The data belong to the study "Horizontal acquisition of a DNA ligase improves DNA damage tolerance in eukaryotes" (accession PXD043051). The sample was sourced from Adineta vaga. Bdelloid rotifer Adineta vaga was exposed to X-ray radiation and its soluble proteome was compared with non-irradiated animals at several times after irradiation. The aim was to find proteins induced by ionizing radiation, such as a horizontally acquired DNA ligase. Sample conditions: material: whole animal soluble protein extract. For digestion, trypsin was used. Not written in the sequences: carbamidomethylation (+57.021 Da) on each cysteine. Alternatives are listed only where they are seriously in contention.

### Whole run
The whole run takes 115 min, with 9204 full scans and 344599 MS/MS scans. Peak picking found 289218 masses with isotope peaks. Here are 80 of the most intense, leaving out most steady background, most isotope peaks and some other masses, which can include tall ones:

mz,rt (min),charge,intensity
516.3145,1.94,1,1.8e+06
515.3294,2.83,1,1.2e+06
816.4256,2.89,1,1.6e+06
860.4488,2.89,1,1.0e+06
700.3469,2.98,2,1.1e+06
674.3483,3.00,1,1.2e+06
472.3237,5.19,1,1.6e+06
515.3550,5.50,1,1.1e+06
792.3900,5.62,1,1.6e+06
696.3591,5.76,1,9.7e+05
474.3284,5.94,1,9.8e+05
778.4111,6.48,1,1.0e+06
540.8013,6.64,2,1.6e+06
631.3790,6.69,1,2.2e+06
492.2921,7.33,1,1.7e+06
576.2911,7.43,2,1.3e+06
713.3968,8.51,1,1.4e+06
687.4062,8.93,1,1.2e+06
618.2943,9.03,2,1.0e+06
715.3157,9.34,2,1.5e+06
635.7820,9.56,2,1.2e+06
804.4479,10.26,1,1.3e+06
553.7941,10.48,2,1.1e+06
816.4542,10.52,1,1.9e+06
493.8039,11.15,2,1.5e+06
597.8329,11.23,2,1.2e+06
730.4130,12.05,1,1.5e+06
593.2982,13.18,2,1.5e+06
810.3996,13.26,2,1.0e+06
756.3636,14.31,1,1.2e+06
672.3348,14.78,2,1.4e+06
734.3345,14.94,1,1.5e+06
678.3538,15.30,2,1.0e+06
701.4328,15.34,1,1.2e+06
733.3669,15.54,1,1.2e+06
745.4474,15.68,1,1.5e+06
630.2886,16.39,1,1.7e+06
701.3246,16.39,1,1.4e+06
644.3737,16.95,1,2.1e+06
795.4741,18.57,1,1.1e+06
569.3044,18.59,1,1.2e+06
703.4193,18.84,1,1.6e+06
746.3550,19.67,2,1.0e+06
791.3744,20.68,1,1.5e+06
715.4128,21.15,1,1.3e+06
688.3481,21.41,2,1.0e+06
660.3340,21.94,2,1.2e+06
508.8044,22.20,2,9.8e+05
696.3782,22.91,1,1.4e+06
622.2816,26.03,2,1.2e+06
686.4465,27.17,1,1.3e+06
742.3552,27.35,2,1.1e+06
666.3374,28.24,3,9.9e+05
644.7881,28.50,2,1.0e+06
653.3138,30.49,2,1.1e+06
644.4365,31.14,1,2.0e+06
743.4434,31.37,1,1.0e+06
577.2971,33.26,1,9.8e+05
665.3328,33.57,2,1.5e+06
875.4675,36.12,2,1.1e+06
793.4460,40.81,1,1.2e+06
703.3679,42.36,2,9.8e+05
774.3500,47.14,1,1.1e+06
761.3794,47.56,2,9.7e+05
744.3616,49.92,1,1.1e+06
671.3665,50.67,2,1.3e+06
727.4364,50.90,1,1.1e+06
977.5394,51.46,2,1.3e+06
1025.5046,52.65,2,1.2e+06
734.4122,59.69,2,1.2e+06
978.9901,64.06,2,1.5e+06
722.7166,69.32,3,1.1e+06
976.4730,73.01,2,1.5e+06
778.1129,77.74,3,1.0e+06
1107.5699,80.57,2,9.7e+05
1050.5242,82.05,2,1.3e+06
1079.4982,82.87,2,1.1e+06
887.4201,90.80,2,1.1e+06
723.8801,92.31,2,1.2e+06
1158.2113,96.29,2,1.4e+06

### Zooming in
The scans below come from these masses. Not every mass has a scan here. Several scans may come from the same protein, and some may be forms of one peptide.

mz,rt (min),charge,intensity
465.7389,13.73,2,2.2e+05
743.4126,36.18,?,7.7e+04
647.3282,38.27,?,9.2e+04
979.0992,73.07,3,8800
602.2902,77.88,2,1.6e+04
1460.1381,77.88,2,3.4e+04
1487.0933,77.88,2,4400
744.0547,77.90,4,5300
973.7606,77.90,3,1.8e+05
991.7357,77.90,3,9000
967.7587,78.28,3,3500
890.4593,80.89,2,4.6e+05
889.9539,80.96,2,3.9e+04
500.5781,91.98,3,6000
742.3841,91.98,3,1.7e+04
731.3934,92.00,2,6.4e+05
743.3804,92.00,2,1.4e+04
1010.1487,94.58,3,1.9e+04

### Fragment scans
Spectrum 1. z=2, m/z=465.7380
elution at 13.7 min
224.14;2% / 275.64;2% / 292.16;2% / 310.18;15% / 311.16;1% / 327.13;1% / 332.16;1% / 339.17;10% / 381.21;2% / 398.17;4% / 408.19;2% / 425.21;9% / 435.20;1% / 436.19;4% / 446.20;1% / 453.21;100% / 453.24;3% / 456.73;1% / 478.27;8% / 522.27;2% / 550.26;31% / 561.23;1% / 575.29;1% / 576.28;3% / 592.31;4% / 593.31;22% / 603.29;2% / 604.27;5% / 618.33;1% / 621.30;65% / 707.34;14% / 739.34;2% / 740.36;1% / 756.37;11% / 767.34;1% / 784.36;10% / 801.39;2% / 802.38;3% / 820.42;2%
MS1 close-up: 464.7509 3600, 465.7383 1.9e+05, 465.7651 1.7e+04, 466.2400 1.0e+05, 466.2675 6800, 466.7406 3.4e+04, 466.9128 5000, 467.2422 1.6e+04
Rank 1: none found

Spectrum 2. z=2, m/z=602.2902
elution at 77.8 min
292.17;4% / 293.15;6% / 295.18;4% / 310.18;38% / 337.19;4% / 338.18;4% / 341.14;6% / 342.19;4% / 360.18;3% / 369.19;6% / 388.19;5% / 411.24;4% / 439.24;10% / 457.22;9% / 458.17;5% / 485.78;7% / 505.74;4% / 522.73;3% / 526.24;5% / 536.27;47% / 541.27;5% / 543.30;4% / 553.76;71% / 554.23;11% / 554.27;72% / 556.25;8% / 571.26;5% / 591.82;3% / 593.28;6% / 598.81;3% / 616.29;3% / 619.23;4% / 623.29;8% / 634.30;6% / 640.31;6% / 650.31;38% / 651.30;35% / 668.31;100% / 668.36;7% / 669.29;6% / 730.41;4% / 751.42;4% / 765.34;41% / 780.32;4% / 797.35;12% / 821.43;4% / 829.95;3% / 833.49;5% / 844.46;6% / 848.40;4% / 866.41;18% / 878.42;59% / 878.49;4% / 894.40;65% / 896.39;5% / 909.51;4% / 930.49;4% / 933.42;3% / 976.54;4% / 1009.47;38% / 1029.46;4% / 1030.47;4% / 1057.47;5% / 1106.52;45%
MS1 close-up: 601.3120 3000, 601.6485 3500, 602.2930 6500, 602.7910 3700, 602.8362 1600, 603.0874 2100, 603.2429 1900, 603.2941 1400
Rank 1: PPMIDNPEYK (99%)
Assigned peaks:
310.18 y(2)
536.27 y(4)
650.31 y(5)
765.34 y(6)
878.42 y(7)
1009.47 y(8)
1106.52 y(9)
553.76 y(9)(2+)
439.24 b(4)
554.27 b(5)
668.31 b(6)
894.40 b(8)
1057.47 b(9)
292.17 y(2)-18
293.15 y(2)-17
411.24 a(4)
866.41 a(8)
593.28 precursor-18(2+)
571.26 internal-PMIDN

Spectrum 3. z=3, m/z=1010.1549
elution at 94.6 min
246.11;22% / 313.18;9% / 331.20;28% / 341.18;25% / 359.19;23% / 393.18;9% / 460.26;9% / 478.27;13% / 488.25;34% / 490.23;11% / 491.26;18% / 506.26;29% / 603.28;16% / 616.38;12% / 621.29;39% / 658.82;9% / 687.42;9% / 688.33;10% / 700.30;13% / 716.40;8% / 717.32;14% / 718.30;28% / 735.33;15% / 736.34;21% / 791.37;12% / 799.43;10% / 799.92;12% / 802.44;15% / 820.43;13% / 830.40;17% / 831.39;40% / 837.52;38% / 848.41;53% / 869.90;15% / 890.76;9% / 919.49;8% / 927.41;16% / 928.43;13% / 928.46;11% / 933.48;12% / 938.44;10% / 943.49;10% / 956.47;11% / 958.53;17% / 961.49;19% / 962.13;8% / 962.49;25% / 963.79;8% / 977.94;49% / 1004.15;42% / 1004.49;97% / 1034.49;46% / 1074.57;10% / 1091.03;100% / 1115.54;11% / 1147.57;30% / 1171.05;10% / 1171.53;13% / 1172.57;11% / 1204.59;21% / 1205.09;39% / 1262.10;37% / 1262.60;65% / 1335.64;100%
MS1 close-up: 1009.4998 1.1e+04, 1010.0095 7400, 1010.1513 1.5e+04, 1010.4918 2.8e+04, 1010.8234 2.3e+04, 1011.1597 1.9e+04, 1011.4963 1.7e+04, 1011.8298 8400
Rank 1: SGTIFDNIIITDSVQ[+0.9840]RAEEFGNETWGK (90%)
Assigned peaks:
491.26 y(4)
791.37 y(7)
938.44 y(8)
869.90 y(15)(2+)
927.41 y(16)(2+)
977.94 y(17)(2+)
1034.49 y(18)(2+)
1091.03 y(19)(2+)
1147.57 y(20)(2+)
1204.59 y(21)(2+)
1262.10 y(22)(2+)
1335.64 y(23)(2+)
928.46 y(24)(3+)
962.13 y(25)(3+)
246.11 b(3)
359.19 b(4)
506.26 b(5)
621.29 b(6)
735.33 b(7)
848.41 b(8)
961.49 b(9)
1074.57 b(10)
1205.09 b(22)(2+)
341.18 b(4)-18
488.25 b(5)-18
603.28 b(6)-18
717.32 b(7)-18
718.30 b(7)-17
830.40 b(8)-18
831.39 b(8)-17
943.49 b(9)-18
331.20 a(4)
478.27 a(5)
1004.15 precursor-18(3+)
1004.49 precursor-17(3+)
490.23 internal-IFDN
1262.60 y(22)(2+) iso1

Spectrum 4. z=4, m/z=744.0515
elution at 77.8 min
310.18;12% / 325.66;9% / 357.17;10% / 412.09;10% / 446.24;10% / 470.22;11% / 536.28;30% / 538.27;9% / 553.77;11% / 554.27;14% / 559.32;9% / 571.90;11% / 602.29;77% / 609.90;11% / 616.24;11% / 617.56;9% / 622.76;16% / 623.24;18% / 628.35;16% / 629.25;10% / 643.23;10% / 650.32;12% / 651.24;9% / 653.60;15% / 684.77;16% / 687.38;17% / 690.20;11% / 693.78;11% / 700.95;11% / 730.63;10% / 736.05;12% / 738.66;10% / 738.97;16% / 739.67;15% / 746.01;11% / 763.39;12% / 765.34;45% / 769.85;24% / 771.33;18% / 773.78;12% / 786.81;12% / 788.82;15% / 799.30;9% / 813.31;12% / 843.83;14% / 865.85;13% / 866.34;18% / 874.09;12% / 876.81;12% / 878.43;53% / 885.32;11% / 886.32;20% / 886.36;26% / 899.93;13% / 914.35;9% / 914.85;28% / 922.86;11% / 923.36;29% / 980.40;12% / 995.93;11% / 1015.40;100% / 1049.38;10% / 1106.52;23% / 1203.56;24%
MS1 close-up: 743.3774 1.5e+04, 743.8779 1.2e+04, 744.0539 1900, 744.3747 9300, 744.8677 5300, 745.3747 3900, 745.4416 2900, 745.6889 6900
Relative to scan 2, the neutral mass is about 1769.61 Da heavier. The two peak together, so the shorter may have broken off the longer in the ion source. Recurring here: scan 2's y(2), y(4), y(5), y(6), y(7), y(9) and y(9)(2+).
Rank 1: KPEDWDDEIDGTW[+15.9949]EPPMIDNPEYK with a calcium ion in place of two protons (+37.947 Da); the site is not settled (90%)
Assigned peaks:
310.18 y(2)
536.28 y(4)
650.32 y(5)
325.66 y(5)(2+)
765.34 y(6)
878.43 y(7)
1106.52 y(9)
553.77 y(9)(2+)
1203.56 y(10)
602.29 y(10)(2+)
786.81 y(12)(2+)
865.85 y(14)(2+)
923.36 y(15)(2+)
470.22 b(4)
771.33 b(6)
886.36 b(7)
1015.40 b(8)
914.35 y(15)-18(2+)
914.85 y(15)-17(2+)
876.81 b(14)-18(2+)
643.23 internal-PEDWD
554.27 y(9)(2+) iso1
866.34 y(14)(2+) iso1

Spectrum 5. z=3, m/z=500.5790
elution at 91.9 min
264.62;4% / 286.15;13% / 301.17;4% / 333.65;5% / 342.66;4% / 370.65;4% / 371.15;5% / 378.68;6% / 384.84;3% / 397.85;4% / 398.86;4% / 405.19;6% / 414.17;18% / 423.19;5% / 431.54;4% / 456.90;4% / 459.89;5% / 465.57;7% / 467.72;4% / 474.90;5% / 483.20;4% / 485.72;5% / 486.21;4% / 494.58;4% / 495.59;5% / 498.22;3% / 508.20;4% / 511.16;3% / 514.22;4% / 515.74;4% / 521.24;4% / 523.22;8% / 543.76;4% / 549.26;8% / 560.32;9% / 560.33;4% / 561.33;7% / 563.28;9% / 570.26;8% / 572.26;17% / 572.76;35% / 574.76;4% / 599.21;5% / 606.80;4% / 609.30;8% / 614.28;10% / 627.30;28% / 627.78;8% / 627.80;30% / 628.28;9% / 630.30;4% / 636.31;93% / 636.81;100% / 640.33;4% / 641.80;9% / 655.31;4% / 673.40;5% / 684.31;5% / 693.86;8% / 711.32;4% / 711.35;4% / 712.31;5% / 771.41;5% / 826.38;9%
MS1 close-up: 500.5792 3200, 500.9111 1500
Rank 1: DIGAIGFDLWQVK with a calcium ion in place of two protons (+37.947 Da) (unlocalised) (40%)
Assigned peaks:
560.32 y(4)
673.40 y(5)
826.38 y(6)
515.74 y(8)(2+)
636.31 y(11)(2+)
563.28 y(9)-18(2+)
627.30 y(11)-18(2+)
627.80 y(11)-17(2+)
494.58 precursor-18(3+)
636.81 y(11)(2+) iso1

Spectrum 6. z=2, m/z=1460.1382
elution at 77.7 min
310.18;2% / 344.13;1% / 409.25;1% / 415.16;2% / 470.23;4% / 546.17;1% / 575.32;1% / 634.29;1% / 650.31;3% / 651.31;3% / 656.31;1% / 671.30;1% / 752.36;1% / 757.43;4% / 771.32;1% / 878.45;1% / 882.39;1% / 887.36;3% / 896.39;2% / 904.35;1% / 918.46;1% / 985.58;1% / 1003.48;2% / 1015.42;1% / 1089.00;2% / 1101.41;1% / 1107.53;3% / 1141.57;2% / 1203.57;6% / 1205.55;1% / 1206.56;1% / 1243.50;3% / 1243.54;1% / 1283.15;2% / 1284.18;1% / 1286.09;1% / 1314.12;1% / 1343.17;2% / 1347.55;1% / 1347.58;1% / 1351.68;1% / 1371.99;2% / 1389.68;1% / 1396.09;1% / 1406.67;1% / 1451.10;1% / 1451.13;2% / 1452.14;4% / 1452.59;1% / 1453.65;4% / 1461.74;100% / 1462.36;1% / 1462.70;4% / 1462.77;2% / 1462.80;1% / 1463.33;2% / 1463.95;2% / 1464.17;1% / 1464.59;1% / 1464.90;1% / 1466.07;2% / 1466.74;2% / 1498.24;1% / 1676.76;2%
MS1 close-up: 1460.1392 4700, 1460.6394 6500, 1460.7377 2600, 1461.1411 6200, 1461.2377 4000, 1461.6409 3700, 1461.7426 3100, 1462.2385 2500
Against scan 4, this peptide measures about 53.92 Da lighter. The peaks in common include that scan's b(4), b(6), b(8), y(2), y(5) and y(10). Moved by the same mass, divided by the ion's charge: that scan's y(15)(2+) to 896.39.
Rank 1: KPEDWDDEIDGTWEPPMIDNPEYK (90%)
Assigned peaks:
310.18 y(2)
650.31 y(5)
1203.57 y(10)
1676.76 y(14)
896.39 y(15)(2+)
1347.55 y(22)(2+)
1396.09 y(23)(2+)
470.23 b(4)
656.31 b(5)
771.32 b(6)
1015.42 b(8)
1243.50 b(10)
1451.13 precursor-18(2+)

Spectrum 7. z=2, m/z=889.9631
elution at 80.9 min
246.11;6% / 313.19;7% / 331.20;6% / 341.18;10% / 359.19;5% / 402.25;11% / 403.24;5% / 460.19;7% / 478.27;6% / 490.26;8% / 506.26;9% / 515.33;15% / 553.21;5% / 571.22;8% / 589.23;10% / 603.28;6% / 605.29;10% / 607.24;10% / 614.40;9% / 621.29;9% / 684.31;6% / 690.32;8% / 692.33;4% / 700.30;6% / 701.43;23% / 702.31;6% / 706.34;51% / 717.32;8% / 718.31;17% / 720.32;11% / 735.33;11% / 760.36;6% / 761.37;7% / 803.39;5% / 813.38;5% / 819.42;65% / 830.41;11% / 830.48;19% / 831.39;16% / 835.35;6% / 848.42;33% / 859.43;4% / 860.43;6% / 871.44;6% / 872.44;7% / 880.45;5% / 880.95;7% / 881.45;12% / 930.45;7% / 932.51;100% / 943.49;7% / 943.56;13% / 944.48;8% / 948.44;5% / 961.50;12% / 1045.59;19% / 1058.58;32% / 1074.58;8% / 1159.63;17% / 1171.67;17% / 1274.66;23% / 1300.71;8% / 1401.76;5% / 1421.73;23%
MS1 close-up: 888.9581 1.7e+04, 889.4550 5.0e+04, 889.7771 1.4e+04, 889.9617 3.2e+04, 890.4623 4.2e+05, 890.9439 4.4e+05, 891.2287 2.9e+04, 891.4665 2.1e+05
Compared with scan 3, the neutral mass is about 1249.53 Da lighter. Shared peaks include that scan's b(3), b(4), b(5), b(6), b(7), b(8), b(9) and b(10).
Rank 1: SGTIFDNIIITDSVQR (98%)
Assigned peaks:
402.25 y(3)
246.11 b(3)
359.19 b(4)
506.26 b(5)
621.29 b(6)
735.33 b(7)
848.42 b(8)
961.50 b(9)
1074.58 b(10)
341.18 b(4)-18
603.28 b(6)-18
717.32 b(7)-18
718.31 b(7)-17
830.41 b(8)-18
831.39 b(8)-17
943.49 b(9)-18
944.48 b(9)-17
331.20 a(4)
478.27 a(5)
881.45 precursor-17(2+)
Further peaks fit a co-eluting peptide: GMSTTEIDLESVLQVR/2 at m/z 889.46, with y(4) 515.33, b(6) 607.24, y(5) 614.40, y(6) 701.43, b(7) 720.32, y(7) 830.48, b(8) 835.35, y(8) 943.56, b(9) 948.44, y(9) 1058.58, y(10) 1171.67, y(11) 1300.71, y(12) 1401.76

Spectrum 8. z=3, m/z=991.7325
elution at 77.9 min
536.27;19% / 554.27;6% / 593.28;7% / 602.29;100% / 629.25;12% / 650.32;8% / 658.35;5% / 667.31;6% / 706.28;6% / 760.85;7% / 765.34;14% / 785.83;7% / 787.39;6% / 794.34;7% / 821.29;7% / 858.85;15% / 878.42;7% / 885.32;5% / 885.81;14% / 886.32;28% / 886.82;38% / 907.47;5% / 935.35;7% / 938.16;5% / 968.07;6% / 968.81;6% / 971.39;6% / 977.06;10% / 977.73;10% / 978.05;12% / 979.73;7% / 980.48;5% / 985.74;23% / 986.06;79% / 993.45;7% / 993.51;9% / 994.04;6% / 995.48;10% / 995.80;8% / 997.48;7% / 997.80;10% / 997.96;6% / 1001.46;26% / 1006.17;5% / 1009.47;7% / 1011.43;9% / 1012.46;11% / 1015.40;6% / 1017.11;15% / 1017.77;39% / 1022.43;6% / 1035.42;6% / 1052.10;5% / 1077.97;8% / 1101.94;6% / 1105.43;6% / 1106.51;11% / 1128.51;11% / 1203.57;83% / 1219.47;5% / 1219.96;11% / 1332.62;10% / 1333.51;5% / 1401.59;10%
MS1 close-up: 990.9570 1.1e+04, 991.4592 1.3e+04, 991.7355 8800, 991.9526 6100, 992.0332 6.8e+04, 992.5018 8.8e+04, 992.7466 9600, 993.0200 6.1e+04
Rank 1: unassigned

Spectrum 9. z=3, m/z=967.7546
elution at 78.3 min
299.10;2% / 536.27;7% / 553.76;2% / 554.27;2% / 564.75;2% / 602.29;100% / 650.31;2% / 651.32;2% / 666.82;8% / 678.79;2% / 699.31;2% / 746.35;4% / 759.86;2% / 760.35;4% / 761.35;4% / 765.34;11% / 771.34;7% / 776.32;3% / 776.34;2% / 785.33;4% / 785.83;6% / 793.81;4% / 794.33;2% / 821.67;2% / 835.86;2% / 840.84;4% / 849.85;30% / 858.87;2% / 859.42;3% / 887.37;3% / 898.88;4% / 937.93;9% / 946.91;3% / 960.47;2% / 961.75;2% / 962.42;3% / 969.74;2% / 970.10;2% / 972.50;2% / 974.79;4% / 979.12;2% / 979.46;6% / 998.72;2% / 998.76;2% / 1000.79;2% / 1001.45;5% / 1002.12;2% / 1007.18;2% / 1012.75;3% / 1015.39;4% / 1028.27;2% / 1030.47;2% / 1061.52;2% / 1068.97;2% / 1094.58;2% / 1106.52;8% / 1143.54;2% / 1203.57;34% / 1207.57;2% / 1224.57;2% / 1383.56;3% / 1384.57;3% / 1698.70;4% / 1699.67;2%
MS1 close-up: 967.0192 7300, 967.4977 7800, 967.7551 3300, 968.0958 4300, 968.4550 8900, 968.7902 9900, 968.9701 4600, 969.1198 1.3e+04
Rank 1: KPEDWDDEIDGT[-18.0106]WEPPMIDNPEYK (25%); else KPEDWDDEID[-18.0106]GTWEPPMIDNPEYK (15%)
Assigned peaks, assuming the first:
536.27 y(4)
650.31 y(5)
765.34 y(6)
1106.52 y(9)
553.76 y(9)(2+)
1203.57 y(10)
602.29 y(10)(2+)
666.82 y(11)(2+)
759.86 y(12)(2+)
771.34 b(6)
1015.39 b(8)
564.75 b(9)(2+)
1383.56 b(12)
785.33 b(13)(2+)
1698.70 b(14)
849.85 b(14)(2+)
946.91 b(16)(2+)
1068.97 b(18)(2+)
776.32 b(13)-18(2+)
840.84 b(14)-18(2+)
961.75 precursor-18(3+)
785.83 b(13)(2+) iso1
1384.57 b(12) iso1

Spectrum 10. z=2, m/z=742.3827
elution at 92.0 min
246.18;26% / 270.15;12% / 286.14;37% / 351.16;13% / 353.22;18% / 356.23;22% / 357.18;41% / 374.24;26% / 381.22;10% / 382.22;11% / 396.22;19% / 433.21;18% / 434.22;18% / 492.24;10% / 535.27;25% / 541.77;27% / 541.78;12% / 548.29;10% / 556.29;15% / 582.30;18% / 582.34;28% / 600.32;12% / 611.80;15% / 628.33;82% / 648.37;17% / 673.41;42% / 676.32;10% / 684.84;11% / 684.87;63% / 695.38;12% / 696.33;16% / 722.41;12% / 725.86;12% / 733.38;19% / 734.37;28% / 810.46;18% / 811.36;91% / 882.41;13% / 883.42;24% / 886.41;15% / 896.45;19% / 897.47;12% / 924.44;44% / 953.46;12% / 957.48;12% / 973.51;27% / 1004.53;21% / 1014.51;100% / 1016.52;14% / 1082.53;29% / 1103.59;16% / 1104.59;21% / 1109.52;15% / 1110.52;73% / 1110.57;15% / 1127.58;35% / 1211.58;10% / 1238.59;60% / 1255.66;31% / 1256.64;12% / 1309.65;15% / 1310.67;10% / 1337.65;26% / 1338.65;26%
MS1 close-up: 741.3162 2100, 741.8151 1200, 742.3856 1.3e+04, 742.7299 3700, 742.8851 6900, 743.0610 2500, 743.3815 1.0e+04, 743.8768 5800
Rank 1: DIGAIGFDLWQVK and a sodium ion in place of a proton (+21.982 Da), position not fixed by the fragments (90%)
Assigned peaks:
246.18 y(2)
374.24 y(3)
673.41 y(5)
957.48 y(7)
1014.51 y(8)
1127.58 y(9)
1255.66 y(11)
628.33 y(11)(2+)
684.87 y(12)(2+)
286.14 b(3)
357.18 b(4)
811.36 b(8)
924.44 b(9)
1110.52 b(10)
1238.59 b(11)
1337.65 b(12)
356.23 y(3)-18
1110.57 y(9)-17
896.45 a(9)
1082.53 a(10)
733.38 precursor-18(2+)
1338.65 b(12) iso1

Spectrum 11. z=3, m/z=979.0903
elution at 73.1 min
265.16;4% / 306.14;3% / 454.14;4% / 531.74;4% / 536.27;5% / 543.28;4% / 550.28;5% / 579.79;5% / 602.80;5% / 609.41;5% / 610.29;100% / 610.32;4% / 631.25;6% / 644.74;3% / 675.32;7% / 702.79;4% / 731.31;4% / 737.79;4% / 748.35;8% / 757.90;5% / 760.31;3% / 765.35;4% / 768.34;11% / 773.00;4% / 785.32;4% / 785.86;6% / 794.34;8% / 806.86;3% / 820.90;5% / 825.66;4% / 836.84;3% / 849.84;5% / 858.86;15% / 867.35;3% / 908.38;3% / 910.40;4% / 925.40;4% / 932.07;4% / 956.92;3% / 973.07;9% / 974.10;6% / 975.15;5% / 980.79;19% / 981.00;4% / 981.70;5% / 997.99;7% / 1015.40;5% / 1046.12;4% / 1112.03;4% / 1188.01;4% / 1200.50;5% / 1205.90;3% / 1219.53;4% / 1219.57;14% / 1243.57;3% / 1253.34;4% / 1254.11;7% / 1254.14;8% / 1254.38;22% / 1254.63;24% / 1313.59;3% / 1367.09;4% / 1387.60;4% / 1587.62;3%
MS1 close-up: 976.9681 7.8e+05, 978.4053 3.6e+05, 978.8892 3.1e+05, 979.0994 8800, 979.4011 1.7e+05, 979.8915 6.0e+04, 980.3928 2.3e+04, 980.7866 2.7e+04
Against scan 4, this peptide measures about 37.93 Da lighter. The peaks in common include that scan's b(8), y(4) and y(6).
Rank 1: KPEDWDDEIDGTWEPPM[+15.9949]IDNPEYK (60%)
Assigned peaks:
536.27 y(4)
765.35 y(6)
1219.57 y(10)
610.29 y(10)(2+)
1015.40 b(8)
794.34 b(13)(2+)
858.86 b(14)(2+)
1200.50 b(20)(2+)
785.32 b(13)-18(2+)

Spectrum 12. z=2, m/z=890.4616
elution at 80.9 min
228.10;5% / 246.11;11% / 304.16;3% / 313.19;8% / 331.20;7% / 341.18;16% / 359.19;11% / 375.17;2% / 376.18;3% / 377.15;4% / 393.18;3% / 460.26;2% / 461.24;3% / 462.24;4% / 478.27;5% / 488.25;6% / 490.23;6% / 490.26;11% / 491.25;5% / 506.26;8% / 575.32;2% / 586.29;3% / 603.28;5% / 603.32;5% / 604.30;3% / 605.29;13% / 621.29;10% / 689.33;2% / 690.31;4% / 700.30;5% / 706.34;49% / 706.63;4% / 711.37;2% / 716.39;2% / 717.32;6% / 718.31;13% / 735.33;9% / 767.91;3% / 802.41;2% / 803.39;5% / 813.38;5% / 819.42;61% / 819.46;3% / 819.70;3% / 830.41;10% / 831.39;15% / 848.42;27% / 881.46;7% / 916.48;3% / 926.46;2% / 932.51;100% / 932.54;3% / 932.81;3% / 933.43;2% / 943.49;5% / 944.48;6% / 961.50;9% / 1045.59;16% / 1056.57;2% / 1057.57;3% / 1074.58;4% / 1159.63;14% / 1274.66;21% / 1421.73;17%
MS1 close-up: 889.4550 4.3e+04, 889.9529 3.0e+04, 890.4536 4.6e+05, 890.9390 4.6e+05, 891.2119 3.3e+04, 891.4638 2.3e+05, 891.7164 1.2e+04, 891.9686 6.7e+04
Compared with scan 7, the neutral mass is about 1.00 Da heavier. Recurring here: scan 7's b(3), b(4), b(5), b(6), b(7), b(8), b(9) and b(10).
Rank 1: SGTIFDNIIITDSVQ[+0.9840]R (99%)
Assigned peaks:
304.16 y(2)
490.26 y(4)
605.29 y(5)
706.34 y(6)
819.42 y(7)
932.51 y(8)
1045.59 y(9)
1159.63 y(10)
1274.66 y(11)
1421.73 y(12)
711.37 y(12)(2+)
767.91 y(13)(2+)
246.11 b(3)
359.19 b(4)
506.26 b(5)
621.29 b(6)
735.33 b(7)
848.42 b(8)
961.50 b(9)
1074.58 b(10)
228.10 b(3)-18
341.18 b(4)-18
488.25 b(5)-18
603.28 b(6)-18
717.32 b(7)-18
718.31 b(7)-17
830.41 b(8)-18
831.39 b(8)-17
943.49 b(9)-18
944.48 b(9)-17
1056.57 b(10)-18
1057.57 b(10)-17
331.20 a(4)
478.27 a(5)
881.46 precursor-18(2+)
377.15 internal-FDN
490.23 internal-IFDN

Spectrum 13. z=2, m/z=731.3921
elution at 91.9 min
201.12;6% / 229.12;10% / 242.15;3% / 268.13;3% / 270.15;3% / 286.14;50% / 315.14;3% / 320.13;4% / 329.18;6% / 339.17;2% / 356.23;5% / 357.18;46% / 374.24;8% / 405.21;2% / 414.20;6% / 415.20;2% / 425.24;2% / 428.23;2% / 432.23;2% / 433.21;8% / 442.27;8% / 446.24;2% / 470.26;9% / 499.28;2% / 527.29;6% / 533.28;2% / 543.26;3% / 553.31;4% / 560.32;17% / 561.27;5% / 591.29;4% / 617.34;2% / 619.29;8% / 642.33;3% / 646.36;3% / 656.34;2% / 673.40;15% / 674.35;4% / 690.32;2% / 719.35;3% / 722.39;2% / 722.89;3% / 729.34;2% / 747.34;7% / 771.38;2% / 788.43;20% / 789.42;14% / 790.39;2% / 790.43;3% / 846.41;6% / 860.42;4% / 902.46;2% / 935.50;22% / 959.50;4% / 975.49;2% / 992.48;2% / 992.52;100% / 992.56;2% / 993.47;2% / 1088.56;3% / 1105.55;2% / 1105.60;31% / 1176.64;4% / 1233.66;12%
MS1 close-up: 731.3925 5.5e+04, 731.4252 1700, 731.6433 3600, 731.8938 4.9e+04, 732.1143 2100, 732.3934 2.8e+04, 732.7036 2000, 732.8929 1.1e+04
Compared with scan 10, this peptide measures about 21.98 Da lighter. Shared peaks include that scan's b(3), b(4), y(3) and y(5). Moved by the same mass: that scan's b(9) to 902.46, y(7) to 935.50, y(8) to 992.52, y(9) to 1105.60, y(11) to 1233.66.
Rank 1: DIGAIGFDLWQVK (99%)
Assigned peaks:
374.24 y(3)
560.32 y(4)
673.40 y(5)
788.43 y(6)
935.50 y(7)
992.52 y(8)
1105.60 y(9)
553.31 y(9)(2+)
1176.64 y(10)
1233.66 y(11)
617.34 y(11)(2+)
229.12 b(2)
286.14 b(3)
357.18 b(4)
470.26 b(5)
527.29 b(6)
674.35 b(7)
902.46 b(9)
356.23 y(3)-18
975.49 y(8)-17
268.13 b(3)-18
339.17 b(4)-18
656.34 b(7)-18
201.12 a(2)
329.18 a(4)
442.27 a(5)
646.36 a(7)
722.39 precursor-18(2+)
242.15 internal-IGA
315.14 internal-WQ
320.13 internal-GFD
415.20 internal-DLW
428.23 internal-LWQ
433.21 internal-IGFD
543.26 internal-DLWQ
722.89 precursor-18(2+) iso1

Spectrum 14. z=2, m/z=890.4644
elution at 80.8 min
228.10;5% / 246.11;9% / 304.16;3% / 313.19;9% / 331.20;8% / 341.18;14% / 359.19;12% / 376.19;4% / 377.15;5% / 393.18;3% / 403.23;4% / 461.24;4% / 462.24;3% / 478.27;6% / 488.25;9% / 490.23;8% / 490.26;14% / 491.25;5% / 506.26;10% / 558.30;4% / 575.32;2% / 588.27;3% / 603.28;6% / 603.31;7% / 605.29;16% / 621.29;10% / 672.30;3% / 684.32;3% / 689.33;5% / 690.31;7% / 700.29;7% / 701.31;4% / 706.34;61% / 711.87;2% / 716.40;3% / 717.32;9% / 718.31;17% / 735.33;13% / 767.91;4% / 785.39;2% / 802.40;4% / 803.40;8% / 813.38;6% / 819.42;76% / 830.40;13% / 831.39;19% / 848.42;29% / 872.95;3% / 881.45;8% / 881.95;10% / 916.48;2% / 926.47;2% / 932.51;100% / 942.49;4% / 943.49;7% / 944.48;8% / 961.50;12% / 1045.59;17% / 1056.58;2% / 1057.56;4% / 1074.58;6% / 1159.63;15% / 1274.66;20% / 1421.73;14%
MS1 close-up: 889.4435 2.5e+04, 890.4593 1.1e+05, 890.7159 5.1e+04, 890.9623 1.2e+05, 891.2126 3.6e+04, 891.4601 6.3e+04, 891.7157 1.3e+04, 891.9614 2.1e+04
Same precursor as scan 12 and at about the same time. Recurring here: scan 12's y(6), y(7), y(8), y(9), y(10), y(11), y(12) and y(13)(2+).
Rank 1: SGTIFDNIIITDSVQ[+0.9840]R (99%)
Assigned peaks:
304.16 y(2)
403.23 y(3)
490.26 y(4)
605.29 y(5)
706.34 y(6)
819.42 y(7)
932.51 y(8)
1045.59 y(9)
1159.63 y(10)
1274.66 y(11)
1421.73 y(12)
767.91 y(13)(2+)
246.11 b(3)
359.19 b(4)
506.26 b(5)
621.29 b(6)
735.33 b(7)
848.42 b(8)
961.50 b(9)
1074.58 b(10)
588.27 y(5)-17
802.40 y(7)-17
228.10 b(3)-18
341.18 b(4)-18
488.25 b(5)-18
603.28 b(6)-18
717.32 b(7)-18
718.31 b(7)-17
830.40 b(8)-18
831.39 b(8)-17
943.49 b(9)-18
944.48 b(9)-17
1056.58 b(10)-18
1057.56 b(10)-17
331.20 a(4)
478.27 a(5)
881.45 precursor-18(2+)
881.95 precursor-17(2+)
376.19 internal-IFD
377.15 internal-FDN
490.23 internal-IFDN

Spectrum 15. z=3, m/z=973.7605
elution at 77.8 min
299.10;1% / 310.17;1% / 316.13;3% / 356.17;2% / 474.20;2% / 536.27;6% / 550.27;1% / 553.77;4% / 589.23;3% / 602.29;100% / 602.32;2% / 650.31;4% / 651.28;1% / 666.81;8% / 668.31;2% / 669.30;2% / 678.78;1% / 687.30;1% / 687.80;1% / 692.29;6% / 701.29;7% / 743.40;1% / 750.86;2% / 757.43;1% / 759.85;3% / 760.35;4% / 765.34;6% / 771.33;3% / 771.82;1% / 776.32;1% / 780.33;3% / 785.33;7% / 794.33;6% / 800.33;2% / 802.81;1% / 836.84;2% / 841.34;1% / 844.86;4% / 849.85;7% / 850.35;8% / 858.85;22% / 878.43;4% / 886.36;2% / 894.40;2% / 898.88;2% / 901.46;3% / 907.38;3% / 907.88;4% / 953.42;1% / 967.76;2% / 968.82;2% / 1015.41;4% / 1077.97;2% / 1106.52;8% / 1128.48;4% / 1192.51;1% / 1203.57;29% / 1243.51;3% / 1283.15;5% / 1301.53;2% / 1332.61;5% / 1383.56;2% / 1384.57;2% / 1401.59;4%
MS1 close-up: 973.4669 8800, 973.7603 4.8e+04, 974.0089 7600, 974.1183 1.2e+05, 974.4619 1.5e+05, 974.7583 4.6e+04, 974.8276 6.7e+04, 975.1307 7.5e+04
The same neutral mass as scan 6, at another charge and at about the same time. Shared peaks include that scan's b(6), b(8), b(10), y(2), y(5) and y(10).
Rank 1: KPEDWDDEIDGTWEPPMIDNPEYK (99%)
Assigned peaks:
310.17 y(2)
536.27 y(4)
650.31 y(5)
765.34 y(6)
878.43 y(7)
1106.52 y(9)
553.77 y(9)(2+)
1203.57 y(10)
602.29 y(10)(2+)
1332.61 y(11)
666.81 y(11)(2+)
759.85 y(12)(2+)
771.33 b(6)
886.36 b(7)
1015.41 b(8)
1128.48 b(9)
1243.51 b(10)
1401.59 b(12)
701.29 b(12)(2+)
794.33 b(13)(2+)
858.85 b(14)(2+)
907.38 b(15)(2+)
1077.97 b(18)(2+)
1192.51 b(20)(2+)
1383.56 b(12)-18
1384.57 b(12)-17
692.29 b(12)-18(2+)
785.33 b(13)-18(2+)
849.85 b(14)-18(2+)
967.76 precursor-18(3+)
316.13 internal-WE
474.20 internal-GTWE
668.31 internal-PPMIDN
760.35 y(12)(2+) iso1
850.35 b(14)-18(2+) iso1
907.88 b(15)(2+) iso1

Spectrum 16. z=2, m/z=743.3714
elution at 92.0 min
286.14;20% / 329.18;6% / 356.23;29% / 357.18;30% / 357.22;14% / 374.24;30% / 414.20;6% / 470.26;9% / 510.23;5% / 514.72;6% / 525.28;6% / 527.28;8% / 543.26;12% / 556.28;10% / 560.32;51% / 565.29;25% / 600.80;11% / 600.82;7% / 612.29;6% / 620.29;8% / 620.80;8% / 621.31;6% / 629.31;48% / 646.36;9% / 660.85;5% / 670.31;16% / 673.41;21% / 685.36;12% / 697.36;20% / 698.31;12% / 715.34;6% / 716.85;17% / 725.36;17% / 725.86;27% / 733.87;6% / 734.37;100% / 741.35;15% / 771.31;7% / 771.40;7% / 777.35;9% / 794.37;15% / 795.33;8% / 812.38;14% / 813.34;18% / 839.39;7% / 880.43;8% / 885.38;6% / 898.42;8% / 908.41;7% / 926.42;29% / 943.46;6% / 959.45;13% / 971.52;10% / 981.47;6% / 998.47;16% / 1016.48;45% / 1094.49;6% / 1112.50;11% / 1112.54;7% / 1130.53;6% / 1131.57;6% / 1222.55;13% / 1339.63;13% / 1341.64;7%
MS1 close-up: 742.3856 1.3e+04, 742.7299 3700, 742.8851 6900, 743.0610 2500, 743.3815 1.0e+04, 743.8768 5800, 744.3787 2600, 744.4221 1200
Relative to scan 13, the neutral mass is about 23.96 Da heavier. Shared peaks include scan 13's b(3), b(4), b(5), b(6), y(3), y(4) and y(5). Moved by the same mass, divided by the ion's charge: that scan's b(9) to 926.42, y(6) to 812.38, y(7) to 959.45, y(8) to 1016.48, y(9)(2+) to 565.29.
Rank 1: DIGAIGFDLWQVK and an aluminium ion in place of three protons (+23.958 Da), position not fixed by the fragments (90%)
Assigned peaks:
374.24 y(3)
560.32 y(4)
673.41 y(5)
812.38 y(6)
959.45 y(7)
1016.48 y(8)
565.29 y(9)(2+)
600.80 y(10)(2+)
629.31 y(11)(2+)
286.14 b(3)
357.18 b(4)
470.26 b(5)
527.28 b(6)
813.34 b(8)
926.42 b(9)
1112.50 b(10)
1339.63 b(12)
356.23 y(3)-18
357.22 y(3)-17
794.37 y(6)-18
998.47 y(8)-18
1112.54 y(9)-17
556.28 y(9)-18(2+)
620.80 y(11)-17(2+)
795.33 b(8)-18
908.41 b(9)-18
1094.49 b(10)-18
1222.55 b(11)-18
329.18 a(4)
734.37 precursor-18(2+)

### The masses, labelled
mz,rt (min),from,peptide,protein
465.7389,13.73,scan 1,unlabelled,-
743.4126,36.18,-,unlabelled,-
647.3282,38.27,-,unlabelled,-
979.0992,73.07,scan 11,KPEDWDDEIDGTWEPPM[+15.9949]IDNPEYK (uncertain),"Calreticulin (A0A816GCT8), if the peptide is right"
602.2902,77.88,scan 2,PPMIDNPEYK,Calreticulin (A0A816GCT8)
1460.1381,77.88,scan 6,KPEDWDDEIDGTWEPPMIDNPEYK,Calreticulin (A0A816GCT8)
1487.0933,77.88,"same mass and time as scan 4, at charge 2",KPEDWDDEIDGTW[+15.9949]EPPMIDNPEYK with a calcium ion in place of two protons (+37.947 Da); the site is not settled,Calreticulin (A0A816GCT8)
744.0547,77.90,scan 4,"KPEDWDDEIDGTW[+15.9949]EPPMIDNPEYK plus a calcium ion in place of two protons (+37.947 Da), site not determined",Calreticulin (A0A816GCT8)
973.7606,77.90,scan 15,KPEDWDDEIDGTWEPPMIDNPEYK,Calreticulin (A0A816GCT8)
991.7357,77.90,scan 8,unlabelled,-
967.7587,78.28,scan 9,KPEDWDDEIDGT[-18.0106]WEPPMIDNPEYK (only a guess),"Calreticulin (A0A816GCT8), if the peptide is right"
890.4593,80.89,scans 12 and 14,SGTIFDNIIITDSVQ[+0.9840]R,Calreticulin (A0A816GCT8)
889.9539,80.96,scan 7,SGTIFDNIIITDSVQR,Calreticulin (A0A816GCT8)
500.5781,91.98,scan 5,DIGAIGFDLWQVK + a calcium ion in place of two protons (+37.947 Da) (site open) (only a guess),"Calreticulin (A0A816GCT8), if the peptide is right"
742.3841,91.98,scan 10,"DIGAIGFDLWQVK plus a sodium ion in place of a proton (+21.982 Da), site not determined",Calreticulin (A0A816GCT8)
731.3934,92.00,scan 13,DIGAIGFDLWQVK,Calreticulin (A0A816GCT8)
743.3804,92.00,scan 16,"DIGAIGFDLWQVK, carrying an aluminium ion in place of three protons (+23.958 Da) at an undetermined site",Calreticulin (A0A816GCT8)
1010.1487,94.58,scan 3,SGTIFDNIIITDSVQ[+0.9840]RAEEFGNETWGK,Calreticulin (A0A816GCT8)

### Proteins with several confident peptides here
- Scans 2, 3, 4, 6, 7, 10, 12, 13, 14, 15 and 16: 5 peptides of Calreticulin (XAT740_LOCUS58979, A0A816GCT8, Adineta ricciae). These scans cover residues 248-271 and 309-348 of its 403 residues. Scans 5, 9 and 11 may belong here too.